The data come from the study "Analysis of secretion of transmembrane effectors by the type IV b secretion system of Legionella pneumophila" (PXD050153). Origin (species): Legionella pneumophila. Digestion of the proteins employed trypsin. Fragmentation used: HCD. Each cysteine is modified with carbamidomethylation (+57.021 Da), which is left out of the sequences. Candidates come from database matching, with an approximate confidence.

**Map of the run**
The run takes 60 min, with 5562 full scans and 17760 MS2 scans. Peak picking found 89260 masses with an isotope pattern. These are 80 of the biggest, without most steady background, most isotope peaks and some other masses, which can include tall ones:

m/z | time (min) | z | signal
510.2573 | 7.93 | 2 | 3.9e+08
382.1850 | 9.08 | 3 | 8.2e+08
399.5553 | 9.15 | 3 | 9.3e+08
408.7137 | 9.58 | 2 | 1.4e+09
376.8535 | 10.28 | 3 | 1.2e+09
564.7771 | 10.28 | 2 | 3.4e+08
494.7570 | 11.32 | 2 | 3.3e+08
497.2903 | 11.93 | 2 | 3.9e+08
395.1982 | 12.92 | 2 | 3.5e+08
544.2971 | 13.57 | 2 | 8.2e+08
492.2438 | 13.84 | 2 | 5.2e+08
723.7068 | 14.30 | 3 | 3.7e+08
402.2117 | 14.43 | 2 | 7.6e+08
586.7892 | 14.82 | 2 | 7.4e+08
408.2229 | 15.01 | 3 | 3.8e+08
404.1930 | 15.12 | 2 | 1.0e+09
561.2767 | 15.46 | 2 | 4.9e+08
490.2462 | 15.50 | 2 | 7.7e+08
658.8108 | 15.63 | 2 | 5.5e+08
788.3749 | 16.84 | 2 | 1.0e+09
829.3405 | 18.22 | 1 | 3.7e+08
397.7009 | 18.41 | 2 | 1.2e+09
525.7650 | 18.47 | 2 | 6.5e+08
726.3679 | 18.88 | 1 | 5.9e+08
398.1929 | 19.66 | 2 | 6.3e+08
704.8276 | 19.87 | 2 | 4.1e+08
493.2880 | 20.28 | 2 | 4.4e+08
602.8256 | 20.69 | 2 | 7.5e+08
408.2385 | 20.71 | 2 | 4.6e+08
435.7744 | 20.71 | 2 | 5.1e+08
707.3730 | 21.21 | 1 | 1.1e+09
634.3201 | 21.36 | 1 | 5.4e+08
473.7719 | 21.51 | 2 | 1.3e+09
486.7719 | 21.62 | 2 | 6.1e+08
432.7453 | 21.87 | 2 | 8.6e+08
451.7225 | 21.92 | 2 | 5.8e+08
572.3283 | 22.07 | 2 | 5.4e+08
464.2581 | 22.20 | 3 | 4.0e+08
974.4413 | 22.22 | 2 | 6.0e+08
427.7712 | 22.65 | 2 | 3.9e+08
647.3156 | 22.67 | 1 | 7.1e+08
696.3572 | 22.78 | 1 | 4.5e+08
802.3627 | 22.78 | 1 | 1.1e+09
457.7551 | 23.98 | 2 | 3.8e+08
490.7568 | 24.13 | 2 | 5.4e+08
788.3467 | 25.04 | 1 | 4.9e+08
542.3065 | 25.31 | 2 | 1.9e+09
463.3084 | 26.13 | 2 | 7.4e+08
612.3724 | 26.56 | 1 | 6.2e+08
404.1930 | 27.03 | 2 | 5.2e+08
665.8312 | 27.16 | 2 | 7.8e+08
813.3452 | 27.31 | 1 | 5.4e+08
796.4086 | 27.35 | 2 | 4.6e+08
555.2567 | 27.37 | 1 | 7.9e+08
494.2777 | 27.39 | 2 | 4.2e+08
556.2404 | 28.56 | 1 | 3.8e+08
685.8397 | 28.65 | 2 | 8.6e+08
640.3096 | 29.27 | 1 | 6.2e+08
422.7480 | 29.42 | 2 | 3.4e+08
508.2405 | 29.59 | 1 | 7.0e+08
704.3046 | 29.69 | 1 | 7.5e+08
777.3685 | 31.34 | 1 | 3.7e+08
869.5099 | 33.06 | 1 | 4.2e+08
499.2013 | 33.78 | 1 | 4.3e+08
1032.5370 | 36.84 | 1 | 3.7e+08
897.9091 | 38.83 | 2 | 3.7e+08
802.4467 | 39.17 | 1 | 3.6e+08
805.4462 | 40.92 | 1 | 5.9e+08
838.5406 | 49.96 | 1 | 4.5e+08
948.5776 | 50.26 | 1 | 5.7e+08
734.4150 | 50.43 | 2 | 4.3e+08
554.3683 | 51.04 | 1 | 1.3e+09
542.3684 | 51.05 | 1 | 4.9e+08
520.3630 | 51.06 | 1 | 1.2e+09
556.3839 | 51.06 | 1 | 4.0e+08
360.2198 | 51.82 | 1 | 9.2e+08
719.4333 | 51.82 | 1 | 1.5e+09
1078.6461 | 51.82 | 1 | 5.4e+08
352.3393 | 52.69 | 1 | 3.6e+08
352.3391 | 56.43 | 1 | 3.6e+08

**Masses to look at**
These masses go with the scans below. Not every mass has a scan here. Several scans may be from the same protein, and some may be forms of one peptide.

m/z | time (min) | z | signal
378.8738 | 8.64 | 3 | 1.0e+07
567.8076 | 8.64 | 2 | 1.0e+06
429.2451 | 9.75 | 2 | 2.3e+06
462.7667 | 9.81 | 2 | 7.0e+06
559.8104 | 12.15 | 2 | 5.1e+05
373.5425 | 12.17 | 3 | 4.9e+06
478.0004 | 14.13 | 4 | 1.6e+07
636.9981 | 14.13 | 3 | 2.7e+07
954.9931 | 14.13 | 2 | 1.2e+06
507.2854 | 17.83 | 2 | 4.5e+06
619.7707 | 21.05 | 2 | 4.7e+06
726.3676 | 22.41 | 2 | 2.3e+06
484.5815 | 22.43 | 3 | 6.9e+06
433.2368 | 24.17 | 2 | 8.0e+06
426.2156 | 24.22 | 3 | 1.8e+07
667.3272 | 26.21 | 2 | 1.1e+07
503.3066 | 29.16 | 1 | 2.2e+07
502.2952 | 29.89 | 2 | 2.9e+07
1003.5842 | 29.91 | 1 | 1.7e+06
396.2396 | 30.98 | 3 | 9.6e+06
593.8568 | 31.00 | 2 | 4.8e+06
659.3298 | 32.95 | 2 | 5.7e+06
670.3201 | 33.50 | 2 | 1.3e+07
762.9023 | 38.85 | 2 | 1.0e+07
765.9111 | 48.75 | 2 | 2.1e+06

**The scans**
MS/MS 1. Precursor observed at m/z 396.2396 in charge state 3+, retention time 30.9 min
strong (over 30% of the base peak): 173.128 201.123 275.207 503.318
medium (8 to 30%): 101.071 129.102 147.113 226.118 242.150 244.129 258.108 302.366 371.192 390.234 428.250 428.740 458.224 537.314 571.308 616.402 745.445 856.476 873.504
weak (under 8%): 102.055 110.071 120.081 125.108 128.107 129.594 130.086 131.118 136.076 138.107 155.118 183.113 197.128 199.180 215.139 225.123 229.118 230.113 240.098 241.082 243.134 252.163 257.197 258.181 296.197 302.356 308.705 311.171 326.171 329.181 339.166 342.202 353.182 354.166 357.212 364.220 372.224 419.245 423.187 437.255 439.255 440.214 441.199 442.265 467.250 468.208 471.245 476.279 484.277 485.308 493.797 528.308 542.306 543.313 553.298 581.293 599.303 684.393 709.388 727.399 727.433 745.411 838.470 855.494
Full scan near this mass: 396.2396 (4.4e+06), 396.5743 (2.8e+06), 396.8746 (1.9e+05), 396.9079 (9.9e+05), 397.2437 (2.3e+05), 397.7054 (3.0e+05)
Labelled peaks: a(2) (173.128) | y(2) (275.207) | y(4) (503.318) | b(2) (201.123) | y(1)-H2O (129.102) | y(6) (745.445) | y(7) (873.504) | y(3) (390.234) | y(7)-NH3 (856.476) | y(9)^2 (537.314) | y(5) (616.402) | y(1) (147.113) | int QE (258.108) | int IQ (242.150) | y(7)-NH3^2 (428.740) | y(7)-H2O^2 (428.250) | int IQE (371.192) | int DK (244.129) | immonium Q (101.071) | b(5) (571.308) | int SIQE (458.224) | y(1)-NH3 (130.086) | int SIQ (329.181) | immonium E (102.055) | y(2)-NH3^2 (129.594) | y(6)-H2O (727.433) | b(5)-H2O (553.298) | y(8)^2 (493.797) | b(3)-H2O (296.197) | y(2)-H2O (257.197) | y(7)-H2O (855.494) | int EI-H2O (225.123) | y(7)^2 (437.255) | b(4) (442.265) | b(2)-H2O (183.113) | y(4)-H2O (485.308) | a(5) (543.313) | y(3)-H2O (372.224) | y(2)-NH3 (258.181) | y(4)^2 (252.163) | y(5)^2 (308.705) | int IDK (357.212) | y(2)^2 (138.107) | int IQEI (484.277) | int EI (243.134) | int IID (342.202) | int ID (229.118) | b(6) (684.393) | y(6)-H2O^2 (364.220) | int QE-H2O (240.098) | int QE-CO (230.113) | int IQE-H2O (353.182) | int SIQ-H2O (311.171) | y(9)-H2O^2 (528.308) | int EIID (471.245) | int EI-CO (215.139)
Top candidate: LSIQEIIDKK (very high)

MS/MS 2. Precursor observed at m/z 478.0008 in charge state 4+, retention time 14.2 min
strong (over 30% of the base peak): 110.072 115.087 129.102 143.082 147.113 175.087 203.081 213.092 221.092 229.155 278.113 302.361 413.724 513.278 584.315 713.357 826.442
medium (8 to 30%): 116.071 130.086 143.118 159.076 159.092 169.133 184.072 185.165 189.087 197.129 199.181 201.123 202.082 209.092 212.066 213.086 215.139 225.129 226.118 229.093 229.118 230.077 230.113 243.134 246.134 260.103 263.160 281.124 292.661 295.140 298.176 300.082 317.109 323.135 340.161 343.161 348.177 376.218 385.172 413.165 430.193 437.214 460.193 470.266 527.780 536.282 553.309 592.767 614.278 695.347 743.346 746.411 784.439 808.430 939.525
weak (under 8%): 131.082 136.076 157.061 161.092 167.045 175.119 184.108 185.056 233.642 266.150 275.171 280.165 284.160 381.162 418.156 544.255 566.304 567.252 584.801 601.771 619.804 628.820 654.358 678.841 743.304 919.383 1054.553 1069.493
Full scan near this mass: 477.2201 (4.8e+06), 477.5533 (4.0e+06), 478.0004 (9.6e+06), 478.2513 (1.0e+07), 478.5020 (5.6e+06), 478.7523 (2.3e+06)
Labelled peaks: y(6) (713.357) | y(1)-H2O (129.102) | y(7) (826.442) | y(5) (584.315) | y(1) (147.113) | y(7)^2 (413.724) | immonium H (110.072) | y(4) (513.278) | y(1)-NH3 (130.086) | int SND (317.109) | b(3)-NH3 (340.161) | y(3) (376.218) | y(6)-H2O (695.347) | b(2) (229.093) | b(2)-NH3 (212.066) | y(9)^2 (527.780) | int NDL (343.161) | y(6)-H2O^2 (348.177) | y(8) (939.525) | b(5)-NH3 (536.282) | b(5) (553.309) | y(5)^2 (292.661) | y(8)^2 (470.266) | b(4)-NH3 (437.214) | int PVTSND (614.278) | int PVT (298.176) | y(7)-H2O (808.430) | int SNDL (430.193) | y(11)-NH3^2 (619.804) | y(5)-H2O (566.304) | y(12)^2 (678.841) | int PVT-H2O (280.165) | b(6) (654.358) | y(9) (1054.553) | y(2) (275.171) | int TSND (418.156) | y(10)^2 (584.801)
Top candidate: NNKPVTSNDLIEAHTQK (very high)

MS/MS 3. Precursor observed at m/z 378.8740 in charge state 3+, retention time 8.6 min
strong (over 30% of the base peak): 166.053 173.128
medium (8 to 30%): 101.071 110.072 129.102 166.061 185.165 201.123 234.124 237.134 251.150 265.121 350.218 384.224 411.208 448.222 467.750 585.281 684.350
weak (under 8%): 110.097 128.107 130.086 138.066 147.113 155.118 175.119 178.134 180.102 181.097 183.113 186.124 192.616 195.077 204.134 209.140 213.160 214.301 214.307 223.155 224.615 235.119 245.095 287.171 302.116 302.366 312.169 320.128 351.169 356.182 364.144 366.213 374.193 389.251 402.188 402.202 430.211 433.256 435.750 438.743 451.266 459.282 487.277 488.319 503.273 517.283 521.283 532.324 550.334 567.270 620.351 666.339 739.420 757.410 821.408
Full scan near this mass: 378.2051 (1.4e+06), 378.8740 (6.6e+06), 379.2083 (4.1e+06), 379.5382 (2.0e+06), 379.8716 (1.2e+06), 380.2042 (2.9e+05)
Labelled peaks: a(2) (173.128) | y(4) (448.222) | int IH (251.150) | y(7)^2 (411.208) | immonium H (110.072) | b(2) (201.123) | y(6) (684.350) | int VIH (350.218) | y(4)-CH4SO (384.224) | int VI-CO (185.165) | y(5) (585.281) | y(8)^2 (467.750) | y(1)-H2O (129.102) | int HV (237.134) | y(6)-CH4SO (620.351) | int HV-CO (209.140) | int VI (213.160) | y(8)-CH4SO^2 (435.750) | y(2) (204.134) | int IH-CO (223.155) | y(4)^2 (224.615) | int PM(ox) (245.095) | y(4)-H2O (430.211) | y(7) (821.408) | int IHVH (487.277) | y(3) (351.169) | y(5)-CH4SO (521.283) | y(4)-CH4SO^2 (192.616) | y(1) (147.113) | y(1)-NH3 (130.086) | y(2)-H2O (186.124) | int HVH (374.193) | y(3)-CH4SO (287.171) | y(9)^2 (517.283) | int HP (235.119) | b(2)-H2O (183.113) | y(7)-CH4SO (757.410) | b(4)-H2O (433.256) | b(5)-H2O (532.324) | int PM(ox)G (302.116) | b(4) (451.266) | b(5) (550.334) | y(8)^3 (312.169)
Top candidate: TVIHVHPM(ox)GK (very high)

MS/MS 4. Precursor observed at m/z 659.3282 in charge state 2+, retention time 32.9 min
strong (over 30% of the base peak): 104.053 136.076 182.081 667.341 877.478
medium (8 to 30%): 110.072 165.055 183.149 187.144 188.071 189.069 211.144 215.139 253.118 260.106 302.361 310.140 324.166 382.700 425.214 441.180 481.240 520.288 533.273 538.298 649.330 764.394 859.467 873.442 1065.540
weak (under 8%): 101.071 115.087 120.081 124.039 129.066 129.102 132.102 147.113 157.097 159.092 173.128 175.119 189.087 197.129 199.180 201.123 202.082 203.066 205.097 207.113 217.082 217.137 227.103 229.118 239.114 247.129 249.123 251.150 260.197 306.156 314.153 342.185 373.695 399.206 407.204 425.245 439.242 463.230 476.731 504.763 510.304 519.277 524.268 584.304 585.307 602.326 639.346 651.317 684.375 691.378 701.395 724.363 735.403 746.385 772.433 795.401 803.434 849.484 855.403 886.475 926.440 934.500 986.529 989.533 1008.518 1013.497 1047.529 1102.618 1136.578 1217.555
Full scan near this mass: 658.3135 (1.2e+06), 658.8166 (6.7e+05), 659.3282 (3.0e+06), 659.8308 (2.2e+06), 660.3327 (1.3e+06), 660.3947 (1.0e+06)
Labelled peaks: y(1) (182.081) | b(6) (667.341) | immonium M (104.053) | b(8) (877.478) | immonium Y (136.076) | b(7)^2 (382.700) | y(2) (253.118) | int MGA (260.106) | int PI-CO (183.149) | b(4) (425.214) | int MG (189.069) | int TL-CO (187.144) | b(5)-H2O (520.288) | b(7) (764.394) | b(5) (538.298) | b(10)^2 (533.273) | b(10) (1065.540) | int PI (211.144) | b(6)-H2O (649.330) | immonium H (110.072) | b(8)-H2O (859.467) | y(3) (310.140) | int TL (215.139) | b(3) (324.166) | int HTLE (481.240) | y(4) (441.180) | int GA (129.066) | b(11) (1136.578) | int GA-CO (101.071) | b(9)^2 (504.763) | b(9) (1008.518) | b(4)-H2O (407.204) | y(6) (651.317) | b(8)^2 (439.242) | a(8) (849.484) | a(6) (639.346) | int HT (239.114) | b(3)-H2O (306.156) | int EP (227.103) | int PIM (342.185) | a(5) (510.304) | int PIMG (399.206) | b(7)-H2O^2 (373.695) | b(10)-H2O^2 (524.268) | b(10)-H2O (1047.529) | int TL-H2O (197.129) | b(7)-H2O (746.385)
Top candidate: SVHTLEPIMGAY (very high)

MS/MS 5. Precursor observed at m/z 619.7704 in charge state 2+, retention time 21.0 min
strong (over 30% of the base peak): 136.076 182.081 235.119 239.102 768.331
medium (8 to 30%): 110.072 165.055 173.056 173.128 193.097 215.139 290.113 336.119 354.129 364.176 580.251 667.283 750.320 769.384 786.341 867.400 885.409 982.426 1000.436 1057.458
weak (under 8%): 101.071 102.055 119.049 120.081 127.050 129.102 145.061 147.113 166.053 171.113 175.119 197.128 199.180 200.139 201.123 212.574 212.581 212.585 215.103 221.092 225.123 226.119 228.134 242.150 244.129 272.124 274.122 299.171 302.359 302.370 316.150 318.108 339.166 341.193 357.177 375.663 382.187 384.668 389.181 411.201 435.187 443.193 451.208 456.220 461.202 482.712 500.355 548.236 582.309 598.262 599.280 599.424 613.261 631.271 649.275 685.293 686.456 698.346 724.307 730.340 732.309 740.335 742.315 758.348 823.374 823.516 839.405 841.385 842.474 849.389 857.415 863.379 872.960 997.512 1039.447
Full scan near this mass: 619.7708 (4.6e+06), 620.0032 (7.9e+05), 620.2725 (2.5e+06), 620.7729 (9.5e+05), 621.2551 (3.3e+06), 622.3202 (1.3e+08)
Labelled peaks: y(1) (182.081) | immonium Y (136.076) | y(2) (239.102) | b(2) (235.119) | b(7)-H2O (768.331) | b(3)-H2O (364.176) | b(9)-H2O (982.426) | b(7) (786.341) | b(8)-H2O (867.400) | y(3) (354.129) | immonium H (110.072) | y(3)-H2O (336.119) | b(8) (885.409) | int DG (173.056) | b(10) (1057.458) | b(6)-H2O (667.283) | b(5)-H2O (580.251) | b(9) (1000.436) | int TV-CO (173.128) | b(5) (598.262) | b(10)-H2O (1039.447) | int VD (215.103) | a(8) (857.415) | immonium F (120.081) | int TV (201.123) | b(6) (685.293) | b(3) (382.187) | y(4)-H2O (435.187) | int PFSE (461.202) | int DG-CO (145.061) | b(7)-H2O^2 (384.668) | int TVD (316.150) | int VDG (272.124) | immonium E (102.055) | a(7) (758.348) | b(4)-H2O (451.208) | y(2)-H2O (221.092) | int PFSES (548.236)
Top candidate: HPFSESTVDGY (very high)

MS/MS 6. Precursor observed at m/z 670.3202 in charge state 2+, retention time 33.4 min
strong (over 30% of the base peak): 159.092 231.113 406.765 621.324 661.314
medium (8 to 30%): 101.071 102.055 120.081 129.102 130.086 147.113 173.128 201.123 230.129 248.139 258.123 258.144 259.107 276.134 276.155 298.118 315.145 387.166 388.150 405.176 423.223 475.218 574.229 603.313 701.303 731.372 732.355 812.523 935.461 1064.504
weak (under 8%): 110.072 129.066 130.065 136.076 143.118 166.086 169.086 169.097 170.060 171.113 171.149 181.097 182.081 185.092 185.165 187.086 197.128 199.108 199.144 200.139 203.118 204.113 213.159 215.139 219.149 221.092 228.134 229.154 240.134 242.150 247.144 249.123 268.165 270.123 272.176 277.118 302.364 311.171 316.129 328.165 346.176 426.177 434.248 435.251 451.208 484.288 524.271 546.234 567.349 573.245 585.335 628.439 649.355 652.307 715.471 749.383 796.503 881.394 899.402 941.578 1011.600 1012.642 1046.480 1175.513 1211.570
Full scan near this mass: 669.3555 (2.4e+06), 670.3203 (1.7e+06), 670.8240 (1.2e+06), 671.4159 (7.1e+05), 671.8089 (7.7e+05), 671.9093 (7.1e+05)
Labelled peaks: y(5) (621.324) | immonium W (159.092) | precursor-H2O^2 (661.314) | int TF-H2O (231.113) | immonium F (120.081) | y(6)-NH3 (732.355) | a(2) (248.139) | y(1) (147.113) | y(7) (935.461) | b(5)-H2O (701.303) | int EW-H2O (298.118) | immonium E (102.055) | b(2)-H2O (258.123) | y(3) (423.223) | y(1)-H2O (129.102) | int PTFE (475.218) | b(2)-NH3 (259.107) | b(3)-H2O (387.166) | y(5)-H2O (603.313) | b(2) (276.134) | y(2) (276.155) | y(1)-NH3 (130.086) | b(4)-NH3 (574.229) | int WQ (315.145) | y(2)-H2O (258.144) | b(3) (405.176) | y(6)-H2O (731.372) | a(1) (101.071) | b(3)-NH3 (388.150) | y(4) (524.271) | b(8)-H2O (1046.480) | y(6) (749.383) | int PT-CO (171.113) | int TF (249.123) | b(4)-H2O (573.245) | int FE (277.118) | int EW (316.129) | int PT-H2O (181.097) | int PTF-H2O (328.165) | int PTF (346.176) | b(9)-H2O (1175.513) | y(9) (1211.570) | int PT (199.108) | b(7)-H2O (899.402)
Top candidate: QFEWQPTFEK (very high)

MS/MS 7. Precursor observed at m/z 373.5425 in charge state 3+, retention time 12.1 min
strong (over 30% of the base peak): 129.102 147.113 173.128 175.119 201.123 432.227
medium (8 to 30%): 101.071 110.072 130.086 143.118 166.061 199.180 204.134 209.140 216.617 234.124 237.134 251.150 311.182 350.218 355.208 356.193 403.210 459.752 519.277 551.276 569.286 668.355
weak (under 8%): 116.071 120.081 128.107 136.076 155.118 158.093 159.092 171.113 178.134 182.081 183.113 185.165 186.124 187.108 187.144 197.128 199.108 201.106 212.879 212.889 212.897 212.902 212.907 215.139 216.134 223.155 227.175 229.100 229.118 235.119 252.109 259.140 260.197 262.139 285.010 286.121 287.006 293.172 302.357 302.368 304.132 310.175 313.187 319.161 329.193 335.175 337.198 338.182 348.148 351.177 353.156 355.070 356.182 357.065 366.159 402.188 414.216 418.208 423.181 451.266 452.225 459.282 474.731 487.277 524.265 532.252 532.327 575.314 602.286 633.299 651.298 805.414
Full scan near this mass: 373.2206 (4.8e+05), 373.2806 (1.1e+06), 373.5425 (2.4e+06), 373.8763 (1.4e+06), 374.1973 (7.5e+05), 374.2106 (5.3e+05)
Relative to scan 3, this peptide measures about 15.99 Da lighter. The peaks in common include scan 3's b(2), b(4), y(1) and y(2). Shifted by that mass, divided by the ion's charge: scan 3's y(3) to 335.175, y(4) to 432.227, y(4)^2 to 216.617, y(5) to 569.286, y(6) to 668.355.
Labelled peaks: a(2) (173.128) | b(2) (201.123) | y(4) (432.227) | y(1)-H2O (129.102) | y(1) (147.113) | y(7)^2 (403.210) | y(2) (204.134) | immonium H (110.072) | int IH (251.150) | y(6) (668.355) | int VIH (350.218) | int HV (237.134) | y(1)-NH3 (130.086) | y(5) (569.286) | y(4)^2 (216.617) | y(8)^2 (459.752) | int HV-CO (209.140) | y(3) (335.175) | y(2)-H2O (186.124) | int IH-CO (223.155) | int IHVH (487.277) | y(7) (805.414) | y(4)-H2O (414.216) | int HP (235.119) | int PM-CO (201.106) | int PM (229.100) | b(2)-H2O (183.113) | b(5)-H2O (532.327) | b(4) (451.266) | y(2)-NH3 (187.108) | int PMG (286.121) | int HPMG (423.181) | int HPM (366.159)
Top candidate: TVIHVHPMGK (very high)

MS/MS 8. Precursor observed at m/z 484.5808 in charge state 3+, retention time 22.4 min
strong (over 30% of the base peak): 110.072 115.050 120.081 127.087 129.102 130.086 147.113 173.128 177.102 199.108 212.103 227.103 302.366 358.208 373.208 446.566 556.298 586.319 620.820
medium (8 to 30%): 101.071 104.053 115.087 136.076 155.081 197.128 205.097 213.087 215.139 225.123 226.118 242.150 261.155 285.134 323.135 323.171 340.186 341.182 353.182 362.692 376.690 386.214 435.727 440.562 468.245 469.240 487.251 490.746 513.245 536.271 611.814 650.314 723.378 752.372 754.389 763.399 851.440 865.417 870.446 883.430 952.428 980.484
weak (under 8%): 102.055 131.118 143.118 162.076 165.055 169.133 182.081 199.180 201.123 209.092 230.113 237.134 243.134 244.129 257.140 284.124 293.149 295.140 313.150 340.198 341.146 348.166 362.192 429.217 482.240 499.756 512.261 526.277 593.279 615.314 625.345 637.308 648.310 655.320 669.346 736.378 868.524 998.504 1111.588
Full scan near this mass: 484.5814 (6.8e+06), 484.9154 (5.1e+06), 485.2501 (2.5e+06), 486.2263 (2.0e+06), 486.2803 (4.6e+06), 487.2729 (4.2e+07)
Labelled peaks: y(1)-H2O (129.102) | y(11)^3 (446.566) | y(3) (358.208) | immonium H (110.072) | y(9)^2 (556.298) | y(1) (147.113) | b(2) (115.050) | immonium F (120.081) | y(5) (586.319) | b(3) (212.103) | y(10)^2 (620.820) | y(1)-NH3 (130.086) | y(10)-H2O^2 (611.814) | y(6) (723.378) | y(8)-H2O^2 (490.746) | y(4)-H2O (469.240) | y(7) (870.446) | y(4) (487.251) | y(3)-NH3 (341.182) | immonium Q (101.071) | int PEL (340.186) | int PELQFH (752.372) | y(2) (261.155) | int PELQ (468.245) | int FHVE (513.245) | y(7)^2 (435.727) | b(4)-H2O (323.135) | y(3)-H2O (340.198) | int LQFH (526.277) | y(8)^2 (499.756) | y(6)^2 (362.192) | int GPE (284.124) | immonium E (102.055) | y(9) (1111.588) | y(11)^2 (669.346) | b(4) (341.146) | y(8) (998.504) | a(4) (313.150) | int PELQF (615.314) | y(4)^2 (244.129) | int QFHV (512.261)
Top candidate: GGPELQFHVEPNK (very high)

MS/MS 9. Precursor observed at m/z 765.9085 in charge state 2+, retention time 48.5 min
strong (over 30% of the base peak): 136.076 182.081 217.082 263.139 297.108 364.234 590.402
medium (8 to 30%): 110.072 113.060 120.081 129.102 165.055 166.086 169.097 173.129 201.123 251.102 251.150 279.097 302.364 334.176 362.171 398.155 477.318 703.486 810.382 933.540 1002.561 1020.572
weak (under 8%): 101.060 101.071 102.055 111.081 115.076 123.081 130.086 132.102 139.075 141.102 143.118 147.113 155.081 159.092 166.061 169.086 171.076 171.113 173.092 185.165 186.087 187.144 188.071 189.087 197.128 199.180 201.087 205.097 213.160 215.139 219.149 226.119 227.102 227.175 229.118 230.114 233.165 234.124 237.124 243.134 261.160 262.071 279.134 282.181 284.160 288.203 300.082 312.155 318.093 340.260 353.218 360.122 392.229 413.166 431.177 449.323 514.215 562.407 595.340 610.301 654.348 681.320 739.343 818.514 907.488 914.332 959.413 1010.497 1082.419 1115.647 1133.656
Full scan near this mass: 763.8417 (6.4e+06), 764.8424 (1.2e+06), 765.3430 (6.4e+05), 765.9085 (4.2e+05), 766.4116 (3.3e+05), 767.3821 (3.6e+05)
Labelled peaks: immonium Y (136.076) | y(1) (182.081) | b(5) (590.402) | b(3) (364.234) | y(2) (297.108) | b(4) (477.318) | b(9) (1020.572) | b(2) (251.150) | b(9)-H2O (1002.561) | b(6) (703.486) | y(2)-H2O (279.097) | b(8) (933.540) | y(3) (398.155) | immonium H (110.072) | b(10)-H2O (1115.647) | b(7) (818.514) | int DDS-H2O (300.082) | a(5) (562.407) | b(10) (1133.656) | a(4) (449.323) | int LLI (340.260) | int IDDS (431.177) | int DDS (318.093)
Top candidate: IHLLIIDDSLTDY (very high)

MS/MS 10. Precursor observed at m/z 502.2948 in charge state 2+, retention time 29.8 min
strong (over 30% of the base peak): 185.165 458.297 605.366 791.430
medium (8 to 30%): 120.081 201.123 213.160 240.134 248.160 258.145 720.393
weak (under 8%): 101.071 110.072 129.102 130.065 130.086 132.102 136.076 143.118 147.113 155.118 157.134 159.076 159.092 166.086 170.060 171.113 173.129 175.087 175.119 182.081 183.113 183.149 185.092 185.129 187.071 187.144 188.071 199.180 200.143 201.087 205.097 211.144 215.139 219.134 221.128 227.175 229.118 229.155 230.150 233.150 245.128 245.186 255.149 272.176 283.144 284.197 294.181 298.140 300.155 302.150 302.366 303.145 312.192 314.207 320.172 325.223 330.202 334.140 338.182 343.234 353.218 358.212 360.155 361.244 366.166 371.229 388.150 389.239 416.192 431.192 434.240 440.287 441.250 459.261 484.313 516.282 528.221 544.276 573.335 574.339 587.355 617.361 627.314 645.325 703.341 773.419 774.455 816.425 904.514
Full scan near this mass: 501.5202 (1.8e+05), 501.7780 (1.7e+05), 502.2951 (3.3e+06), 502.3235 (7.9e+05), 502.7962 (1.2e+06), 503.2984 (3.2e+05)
Labelled peaks: a(2) (185.165) | y(7) (791.430) | y(5) (605.366) | y(4) (458.297) | b(2) (213.160) | y(6) (720.393) | immonium F (120.081) | y(2) (248.160) | y(3)-H2O (343.234) | y(8) (904.514) | int PLT (312.192) | int ADFP (431.192) | y(1)-H2O (129.102) | y(5)-H2O (587.355) | int IA (185.129) | y(1) (147.113) | int ADF (334.140) | int PL (211.144) | int IA-CO (157.134) | y(7)-H2O (773.419) | y(4)-H2O (440.287) | y(5)-H2O^2 (294.181) | y(2)-H2O (230.150) | b(3) (284.197) | int LT (215.139) | int PL-CO (183.149) | y(1)-NH3 (130.086) | int FPL (358.212) | int FPLT (459.261) | y(3) (361.244) | int LT-CO (187.144) | int AD (187.071) | int DFP (360.155) | int FP (245.128) | int AD-CO (159.076) | int IAD (300.155)
Top candidate: VIADFPLTK (very high)

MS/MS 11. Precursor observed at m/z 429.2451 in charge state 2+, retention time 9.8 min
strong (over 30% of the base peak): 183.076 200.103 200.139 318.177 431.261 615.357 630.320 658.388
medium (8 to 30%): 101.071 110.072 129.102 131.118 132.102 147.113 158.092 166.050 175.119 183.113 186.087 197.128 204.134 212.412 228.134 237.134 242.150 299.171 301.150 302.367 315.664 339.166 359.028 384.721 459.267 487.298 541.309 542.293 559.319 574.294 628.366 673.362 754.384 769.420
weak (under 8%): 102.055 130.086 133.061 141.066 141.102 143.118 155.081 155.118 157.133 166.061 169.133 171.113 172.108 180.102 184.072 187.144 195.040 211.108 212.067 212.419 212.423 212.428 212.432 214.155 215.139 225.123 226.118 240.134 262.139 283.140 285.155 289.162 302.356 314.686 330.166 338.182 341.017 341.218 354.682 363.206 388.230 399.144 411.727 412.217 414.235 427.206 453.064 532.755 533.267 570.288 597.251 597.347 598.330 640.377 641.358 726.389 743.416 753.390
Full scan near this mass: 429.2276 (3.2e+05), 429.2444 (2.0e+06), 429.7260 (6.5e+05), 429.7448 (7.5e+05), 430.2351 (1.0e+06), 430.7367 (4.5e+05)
Labelled peaks: b(2) (200.103) | y(6) (658.388) | b(2)-NH3 (183.076) | y(4) (431.261) | y(3) (318.177) | y(5) (559.319) | y(5)-NH3 (542.293) | y(7)-NH3 (769.420) | y(1)-H2O (129.102) | y(2) (204.134) | y(1) (147.113) | b(3) (299.171) | y(3)-NH3 (301.150) | immonium Q (101.071) | y(1)-NH3 (130.086) | y(4)-NH3 (414.235) | y(6)-NH3 (641.358) | a(2) (172.108) | int ING (285.155) | int VQI (341.218)
Top candidate: AQVQINGK (very high)

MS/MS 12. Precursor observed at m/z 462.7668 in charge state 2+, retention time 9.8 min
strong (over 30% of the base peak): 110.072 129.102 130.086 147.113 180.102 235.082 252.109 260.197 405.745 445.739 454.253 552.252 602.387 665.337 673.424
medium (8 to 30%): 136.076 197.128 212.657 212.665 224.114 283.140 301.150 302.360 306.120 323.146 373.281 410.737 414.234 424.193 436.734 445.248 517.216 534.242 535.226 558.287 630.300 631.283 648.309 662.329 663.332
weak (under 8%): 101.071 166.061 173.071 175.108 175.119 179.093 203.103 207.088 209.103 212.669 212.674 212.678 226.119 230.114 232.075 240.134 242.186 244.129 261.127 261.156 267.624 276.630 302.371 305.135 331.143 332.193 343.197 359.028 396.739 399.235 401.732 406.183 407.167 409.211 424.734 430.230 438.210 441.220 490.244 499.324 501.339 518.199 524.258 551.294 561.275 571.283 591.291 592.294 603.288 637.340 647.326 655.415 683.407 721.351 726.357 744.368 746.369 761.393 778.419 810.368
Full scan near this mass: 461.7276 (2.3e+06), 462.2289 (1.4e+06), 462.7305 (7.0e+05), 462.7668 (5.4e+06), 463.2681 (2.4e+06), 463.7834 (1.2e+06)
Labelled peaks: y(1) (147.113) | b(2) (252.109) | y(6) (673.424) | b(2)-NH3 (235.082) | y(1)-H2O (129.102) | y(1)-NH3 (130.086) | b(5) (552.252) | b(6) (665.337) | precursor-NH3^2 (454.253) | y(2) (260.197) | immonium H (110.072) | y(7)^2 (405.745) | y(5) (602.387) | int ATQI (414.234) | b(3) (323.146) | b(6)-NH3 (648.309) | b(5)-NH3 (535.226) | b(5)-H2O (534.242) | int ATQ (301.150) | a(2) (224.114) | y(3) (373.281) | b(3)-NH3 (306.120) | int ATQ-H2O (283.140) | b(4) (424.193) | int TQ (230.114) | immonium Q (101.071) | int TQI (343.197) | b(7) (778.419) | int HA (209.103) | a(6) (637.340) | y(2)-H2O (242.186) | y(6)-H2O (655.415) | b(5)-H2O^2 (267.624) | b(6)-H2O (647.326) | b(7)-NH3 (761.393) | y(4) (501.339) | b(3)-H2O (305.135) | b(4)-H2O (406.183) | y(7)-H2O^2 (396.739) | int HATQ (438.210) | b(4)-NH3 (407.167) | b(5)^2 (276.630) | a(5) (524.258)
Top candidate: NHATQILK (very high)

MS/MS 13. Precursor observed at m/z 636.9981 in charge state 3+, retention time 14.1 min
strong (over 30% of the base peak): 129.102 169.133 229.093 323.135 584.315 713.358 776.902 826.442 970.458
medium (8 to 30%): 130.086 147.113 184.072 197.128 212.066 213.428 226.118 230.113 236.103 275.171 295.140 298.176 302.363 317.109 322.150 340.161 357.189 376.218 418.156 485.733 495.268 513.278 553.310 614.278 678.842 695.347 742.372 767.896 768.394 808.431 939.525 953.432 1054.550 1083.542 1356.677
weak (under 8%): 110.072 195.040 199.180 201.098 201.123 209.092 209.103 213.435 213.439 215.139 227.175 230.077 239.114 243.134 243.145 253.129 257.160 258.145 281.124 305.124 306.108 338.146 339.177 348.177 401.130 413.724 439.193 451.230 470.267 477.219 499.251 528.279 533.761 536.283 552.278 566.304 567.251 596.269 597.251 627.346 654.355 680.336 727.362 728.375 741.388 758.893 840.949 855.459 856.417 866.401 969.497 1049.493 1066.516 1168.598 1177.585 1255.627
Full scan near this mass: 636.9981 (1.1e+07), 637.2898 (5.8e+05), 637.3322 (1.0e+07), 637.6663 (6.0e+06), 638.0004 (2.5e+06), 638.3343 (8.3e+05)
The same neutral mass as scan 2, in a different charge state and at about the same time. Recurring here: scan 2's y(5), y(6), y(7), y(7)^2, y(8), y(8)^2, y(9) and y(12)^2.
Labelled peaks: y(6) (713.358) | y(7) (826.442) | y(1)-H2O (129.102) | b(9) (970.458) | y(5) (584.315) | y(14)^2 (776.902) | int PV-CO (169.133) | b(2) (229.093) | y(3) (376.218) | b(2)-NH3 (212.066) | y(6)-H2O (695.347) | y(4) (513.278) | b(10) (1083.542) | int PVTSND (614.278) | y(8) (939.525) | b(3)-NH3 (340.161) | int PV (197.128) | int PVT (298.176) | int TSND (418.156) | b(9)^2 (485.733) | y(1) (147.113) | y(12) (1356.677) | y(9) (1054.550) | y(14)-NH3^2 (768.394) | y(12)^2 (678.842) | int SND (317.109) | b(5) (553.310) | y(1)-NH3 (130.086) | b(9)-NH3 (953.432) | int TQ (230.113) | b(3) (357.189) | y(4)-H2O (495.268) | y(7)-H2O (808.431) | y(2) (275.171) | y(14)-H2O^2 (767.896) | b(10)-NH3 (1066.516) | immonium H (110.072) | int NK (243.145) | y(5)-H2O (566.304) | b(7) (741.388) | y(11) (1255.627) | int VT (201.123) | int ND (230.077) | int EAHT (439.193) | y(15)^2 (840.949) | y(2)-NH3 (258.145) | int LI-CO (199.180) | y(7)^2 (413.724) | y(10) (1168.598) | b(5)-NH3 (536.283) | int IEAH (451.230) | b(9)-NH3^2 (477.219) | y(8)^2 (470.267) | int HT (239.114) | int EAH (338.146) | b(6) (654.355) | y(6)-H2O^2 (348.177) | b(3)-H2O (339.177) | int IE (243.134) | a(2) (201.098) | int PVTSN (499.251) | int LI (227.175) | int AH (209.103) | y(2)-H2O (257.160) | int IE-CO (215.139) | y(13)^2 (728.375) | b(10)-NH3^2 (533.761)
Top candidate: NNKPVTSNDLIEAHTQK (very high)

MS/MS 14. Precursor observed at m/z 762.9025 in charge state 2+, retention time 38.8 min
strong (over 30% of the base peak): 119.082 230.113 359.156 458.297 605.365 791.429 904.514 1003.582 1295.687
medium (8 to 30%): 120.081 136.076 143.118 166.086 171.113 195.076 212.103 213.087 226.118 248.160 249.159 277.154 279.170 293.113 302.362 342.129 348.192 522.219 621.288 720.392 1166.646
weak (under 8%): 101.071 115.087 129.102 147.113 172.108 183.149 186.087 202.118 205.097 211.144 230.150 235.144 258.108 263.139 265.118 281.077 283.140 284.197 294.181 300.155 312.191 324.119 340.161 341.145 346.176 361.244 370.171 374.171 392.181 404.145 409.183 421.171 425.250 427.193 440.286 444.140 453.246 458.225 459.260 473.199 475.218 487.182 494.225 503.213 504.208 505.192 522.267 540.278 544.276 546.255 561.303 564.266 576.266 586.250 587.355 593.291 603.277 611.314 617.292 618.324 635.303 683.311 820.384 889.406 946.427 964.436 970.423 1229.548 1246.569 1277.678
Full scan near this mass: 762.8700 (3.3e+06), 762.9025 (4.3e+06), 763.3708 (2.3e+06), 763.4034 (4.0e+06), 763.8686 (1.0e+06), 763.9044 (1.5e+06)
Compared with scan 10, this peptide measures about 521.22 Da heavier. Shared peaks include scan 10's y(1), y(2), y(3), y(4), y(5), y(6), y(7) and y(8).
Labelled peaks: b(2) (230.113) | y(4) (458.297) | b(3) (359.156) | y(8) (904.514) | y(5) (605.365) | y(7) (791.429) | y(9) (1003.582) | y(11) (1295.687) | y(10) (1166.646) | immonium Y (136.076) | immonium F (120.081) | b(4) (522.219) | y(6) (720.392) | y(2) (248.160) | b(2)-H2O (212.103) | b(3)-NH3 (342.129) | b(5) (621.288) | int EY (293.113) | b(2)-NH3 (213.087) | int QE (258.108) | int PLT (312.191) | a(4) (494.225) | y(4)-H2O (440.286) | a(2) (202.118) | y(5)-H2O (587.355) | int EYV (392.181) | b(4)-NH3 (505.192) | b(4)-H2O (504.208) | immonium Q (101.071) | b(5)-H2O (603.277) | y(1)-H2O (129.102) | b(3)-H2O (341.145) | int EYV-H2O (374.171) | int QEY (421.171) | int EY-CO (265.118) | y(1) (147.113) | y(11)-H2O (1277.678) | int VIA (284.197) | int IAD (300.155) | a(5) (593.291) | int YV (263.139) | y(2)-H2O (230.150) | int PL (211.144) | int PLT-H2O (294.181) | int YV-CO (235.144) | int FPLT (459.260) | int PL-CO (183.149) | y(3) (361.244)
Top candidate: TQEYVIADFPLTK (very high)

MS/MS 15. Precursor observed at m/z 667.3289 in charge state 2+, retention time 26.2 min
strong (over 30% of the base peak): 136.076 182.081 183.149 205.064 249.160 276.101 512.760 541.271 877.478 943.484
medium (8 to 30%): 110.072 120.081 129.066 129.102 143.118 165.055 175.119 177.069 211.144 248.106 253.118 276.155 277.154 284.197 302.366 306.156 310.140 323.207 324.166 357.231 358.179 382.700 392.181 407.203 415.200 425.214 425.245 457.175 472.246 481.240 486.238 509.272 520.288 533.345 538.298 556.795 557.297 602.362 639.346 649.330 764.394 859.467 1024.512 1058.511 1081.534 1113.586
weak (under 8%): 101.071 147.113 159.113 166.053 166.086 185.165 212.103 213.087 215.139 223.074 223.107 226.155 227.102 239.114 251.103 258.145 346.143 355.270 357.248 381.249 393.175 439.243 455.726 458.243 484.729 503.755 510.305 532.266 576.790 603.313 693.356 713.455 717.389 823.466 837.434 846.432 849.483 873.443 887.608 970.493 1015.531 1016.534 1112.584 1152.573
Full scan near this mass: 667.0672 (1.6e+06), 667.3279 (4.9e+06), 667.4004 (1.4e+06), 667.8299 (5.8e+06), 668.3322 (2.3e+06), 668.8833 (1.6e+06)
Against scan 4, the neutral mass is about 16.00 Da heavier. Shared peaks include that scan's b(5), b(7), b(7)^2, b(8), b(8)^2, y(1), y(2) and y(3). Moved by the same mass, divided by the ion's charge: that scan's b(9) to 1024.512, b(9)^2 to 512.760, b(10) to 1081.534, b(10)^2 to 541.271, b(11) to 1152.573.
Labelled peaks: y(1) (182.081) | immonium Y (136.076) | int M(ox)G (205.064) | b(8) (877.478) | int M(ox)GA (276.101) | b(9)^2 (512.760) | b(10)^2 (541.271) | int PI-CO (183.149) | int PIM(ox) (358.179) | immonium H (110.072) | b(7)^2 (382.700) | b(4) (425.214) | b(6)-H2O (649.330) | b(5) (538.298) | b(5)-H2O (520.288) | b(3) (324.166) | b(7) (764.394) | int HTLE (481.240) | int PI (211.144) | b(8)-H2O (859.467) | y(2) (253.118) | y(4) (457.175) | y(3) (310.140) | int M(ox)G-CO (177.069) | b(4)-H2O (407.203) | b(3)-H2O (306.156) | int GA (129.066) | b(9) (1024.512) | b(10) (1081.534) | int PIM(ox)G (415.200) | int PIM(ox)GA (486.238) | int GA-CO (101.071) | b(8)^2 (439.243) | int TL (215.139) | y(6)-CH4SO (603.313) | a(8) (849.483) | int HT (239.114) | b(9)-H2O^2 (503.755) | int EP (227.102) | b(10)-H2O^2 (532.266) | b(11) (1152.573) | b(11)^2 (576.790) | a(2) (159.113) | a(5) (510.305) | y(4)-CH4SO (393.175)
Top candidate: SVHTLEPIM(ox)GAY (very high)

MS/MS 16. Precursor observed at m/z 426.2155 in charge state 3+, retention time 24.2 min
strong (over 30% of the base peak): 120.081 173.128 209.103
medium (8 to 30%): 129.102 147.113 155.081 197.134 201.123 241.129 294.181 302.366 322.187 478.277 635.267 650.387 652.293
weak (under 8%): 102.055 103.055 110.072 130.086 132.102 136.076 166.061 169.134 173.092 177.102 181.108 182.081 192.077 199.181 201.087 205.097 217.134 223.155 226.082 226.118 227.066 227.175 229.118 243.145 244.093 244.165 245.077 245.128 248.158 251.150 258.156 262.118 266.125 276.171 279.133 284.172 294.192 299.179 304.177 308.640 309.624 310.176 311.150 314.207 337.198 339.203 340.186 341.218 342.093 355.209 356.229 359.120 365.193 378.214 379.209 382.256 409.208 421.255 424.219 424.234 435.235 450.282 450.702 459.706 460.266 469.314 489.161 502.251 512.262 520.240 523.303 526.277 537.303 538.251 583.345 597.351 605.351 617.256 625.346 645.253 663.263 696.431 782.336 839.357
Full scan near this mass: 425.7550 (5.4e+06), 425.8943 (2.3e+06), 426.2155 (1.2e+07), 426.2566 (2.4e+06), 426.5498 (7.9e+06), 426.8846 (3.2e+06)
Labelled peaks: immonium F (120.081) | b(2) (209.103) | y(2) (294.181) | b(5) (478.277) | b(3) (322.187) | y(1)-H2O (129.102) | y(1) (147.113) | y(5)-NH3 (635.267) | y(5) (652.293) | y(4) (538.251) | y(1)-NH3 (130.086) | immonium H (110.072) | y(3) (409.208) | int GF-CO (177.102) | b(6) (625.346) | a(5) (450.282) | y(4)-H2O (520.240) | int NED (359.120) | immonium E (102.055) | b(4) (421.255) | int NE (244.093) | a(6) (597.351) | y(2)-H2O (276.171) | y(7)-NH3 (839.357) | int HI (251.150) | y(6)-NH3 (782.336) | int GF (205.097) | a(2) (181.108) | b(5)-H2O (460.266) | int ED-H2O (227.066) | a(3) (294.192) | int ED (245.077) | int HI-CO (223.155) | int FN (262.118) | b(3)-H2O (304.177) | int NE-H2O (226.082)
Top candidate: AHIVGFNEDFK (very high)

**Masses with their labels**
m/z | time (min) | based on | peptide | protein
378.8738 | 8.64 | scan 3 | TVIHVHPM(ox)GK | Uncharacterized protein (Q8RNN8)
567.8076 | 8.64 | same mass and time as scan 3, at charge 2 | TVIHVHPM(ox)GK | Uncharacterized protein (Q8RNN8)
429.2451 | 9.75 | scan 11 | AQVQINGK | Uncharacterized protein (Q8RNN8)
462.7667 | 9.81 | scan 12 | NHATQILK | Uncharacterized protein (Q8RNN8)
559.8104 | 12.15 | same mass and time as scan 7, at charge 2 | TVIHVHPMGK | Uncharacterized protein (Q8RNN8)
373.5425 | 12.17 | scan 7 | TVIHVHPMGK | Uncharacterized protein (Q8RNN8)
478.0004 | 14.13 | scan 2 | NNKPVTSNDLIEAHTQK | Uncharacterized protein (Q8RNN8)
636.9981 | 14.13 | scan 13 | NNKPVTSNDLIEAHTQK | Uncharacterized protein (Q8RNN8)
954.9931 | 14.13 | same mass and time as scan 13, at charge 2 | NNKPVTSNDLIEAHTQK | Uncharacterized protein (Q8RNN8)
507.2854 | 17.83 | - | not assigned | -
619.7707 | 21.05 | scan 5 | HPFSESTVDGY | Uncharacterized protein (Q8RNN8)
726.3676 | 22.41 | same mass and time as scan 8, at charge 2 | GGPELQFHVEPNK | Uncharacterized protein (Q8RNN8)
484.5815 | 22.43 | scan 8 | GGPELQFHVEPNK | Uncharacterized protein (Q8RNN8)
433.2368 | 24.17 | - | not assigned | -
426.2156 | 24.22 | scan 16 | AHIVGFNEDFK | Uncharacterized protein (Q8RNN8)
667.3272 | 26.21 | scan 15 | SVHTLEPIM(ox)GAY | Uncharacterized protein (Q8RNN8)
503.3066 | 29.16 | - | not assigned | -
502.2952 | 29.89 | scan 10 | VIADFPLTK | Uncharacterized protein (Q8RNN8)
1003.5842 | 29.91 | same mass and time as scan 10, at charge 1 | VIADFPLTK | Uncharacterized protein (Q8RNN8)
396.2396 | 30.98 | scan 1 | LSIQEIIDKK | Uncharacterized protein (Q8RNN8)
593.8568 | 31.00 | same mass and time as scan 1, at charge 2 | LSIQEIIDKK | Uncharacterized protein (Q8RNN8)
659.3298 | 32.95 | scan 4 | SVHTLEPIMGAY | Uncharacterized protein (Q8RNN8)
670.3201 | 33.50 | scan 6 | QFEWQPTFEK | Uncharacterized protein (Q8RNN8)
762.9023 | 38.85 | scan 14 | TQEYVIADFPLTK | Uncharacterized protein (Q8RNN8)
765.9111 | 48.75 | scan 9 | IHLLIIDDSLTDY | Uncharacterized protein (Q8RNN8)

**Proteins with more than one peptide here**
- Scans 1, 2, 3, 4, 5, 6, 7, 8, 9, 10, 11, 12, 13, 14, 15 and 16: 13 peptides of Uncharacterized protein (Q8RNN8). These scans cover residues 42-49, 58-67, 81-110, 125-134, 150-162, 174-184, 214-246, 255-267 and 275-282 of its 294 residues.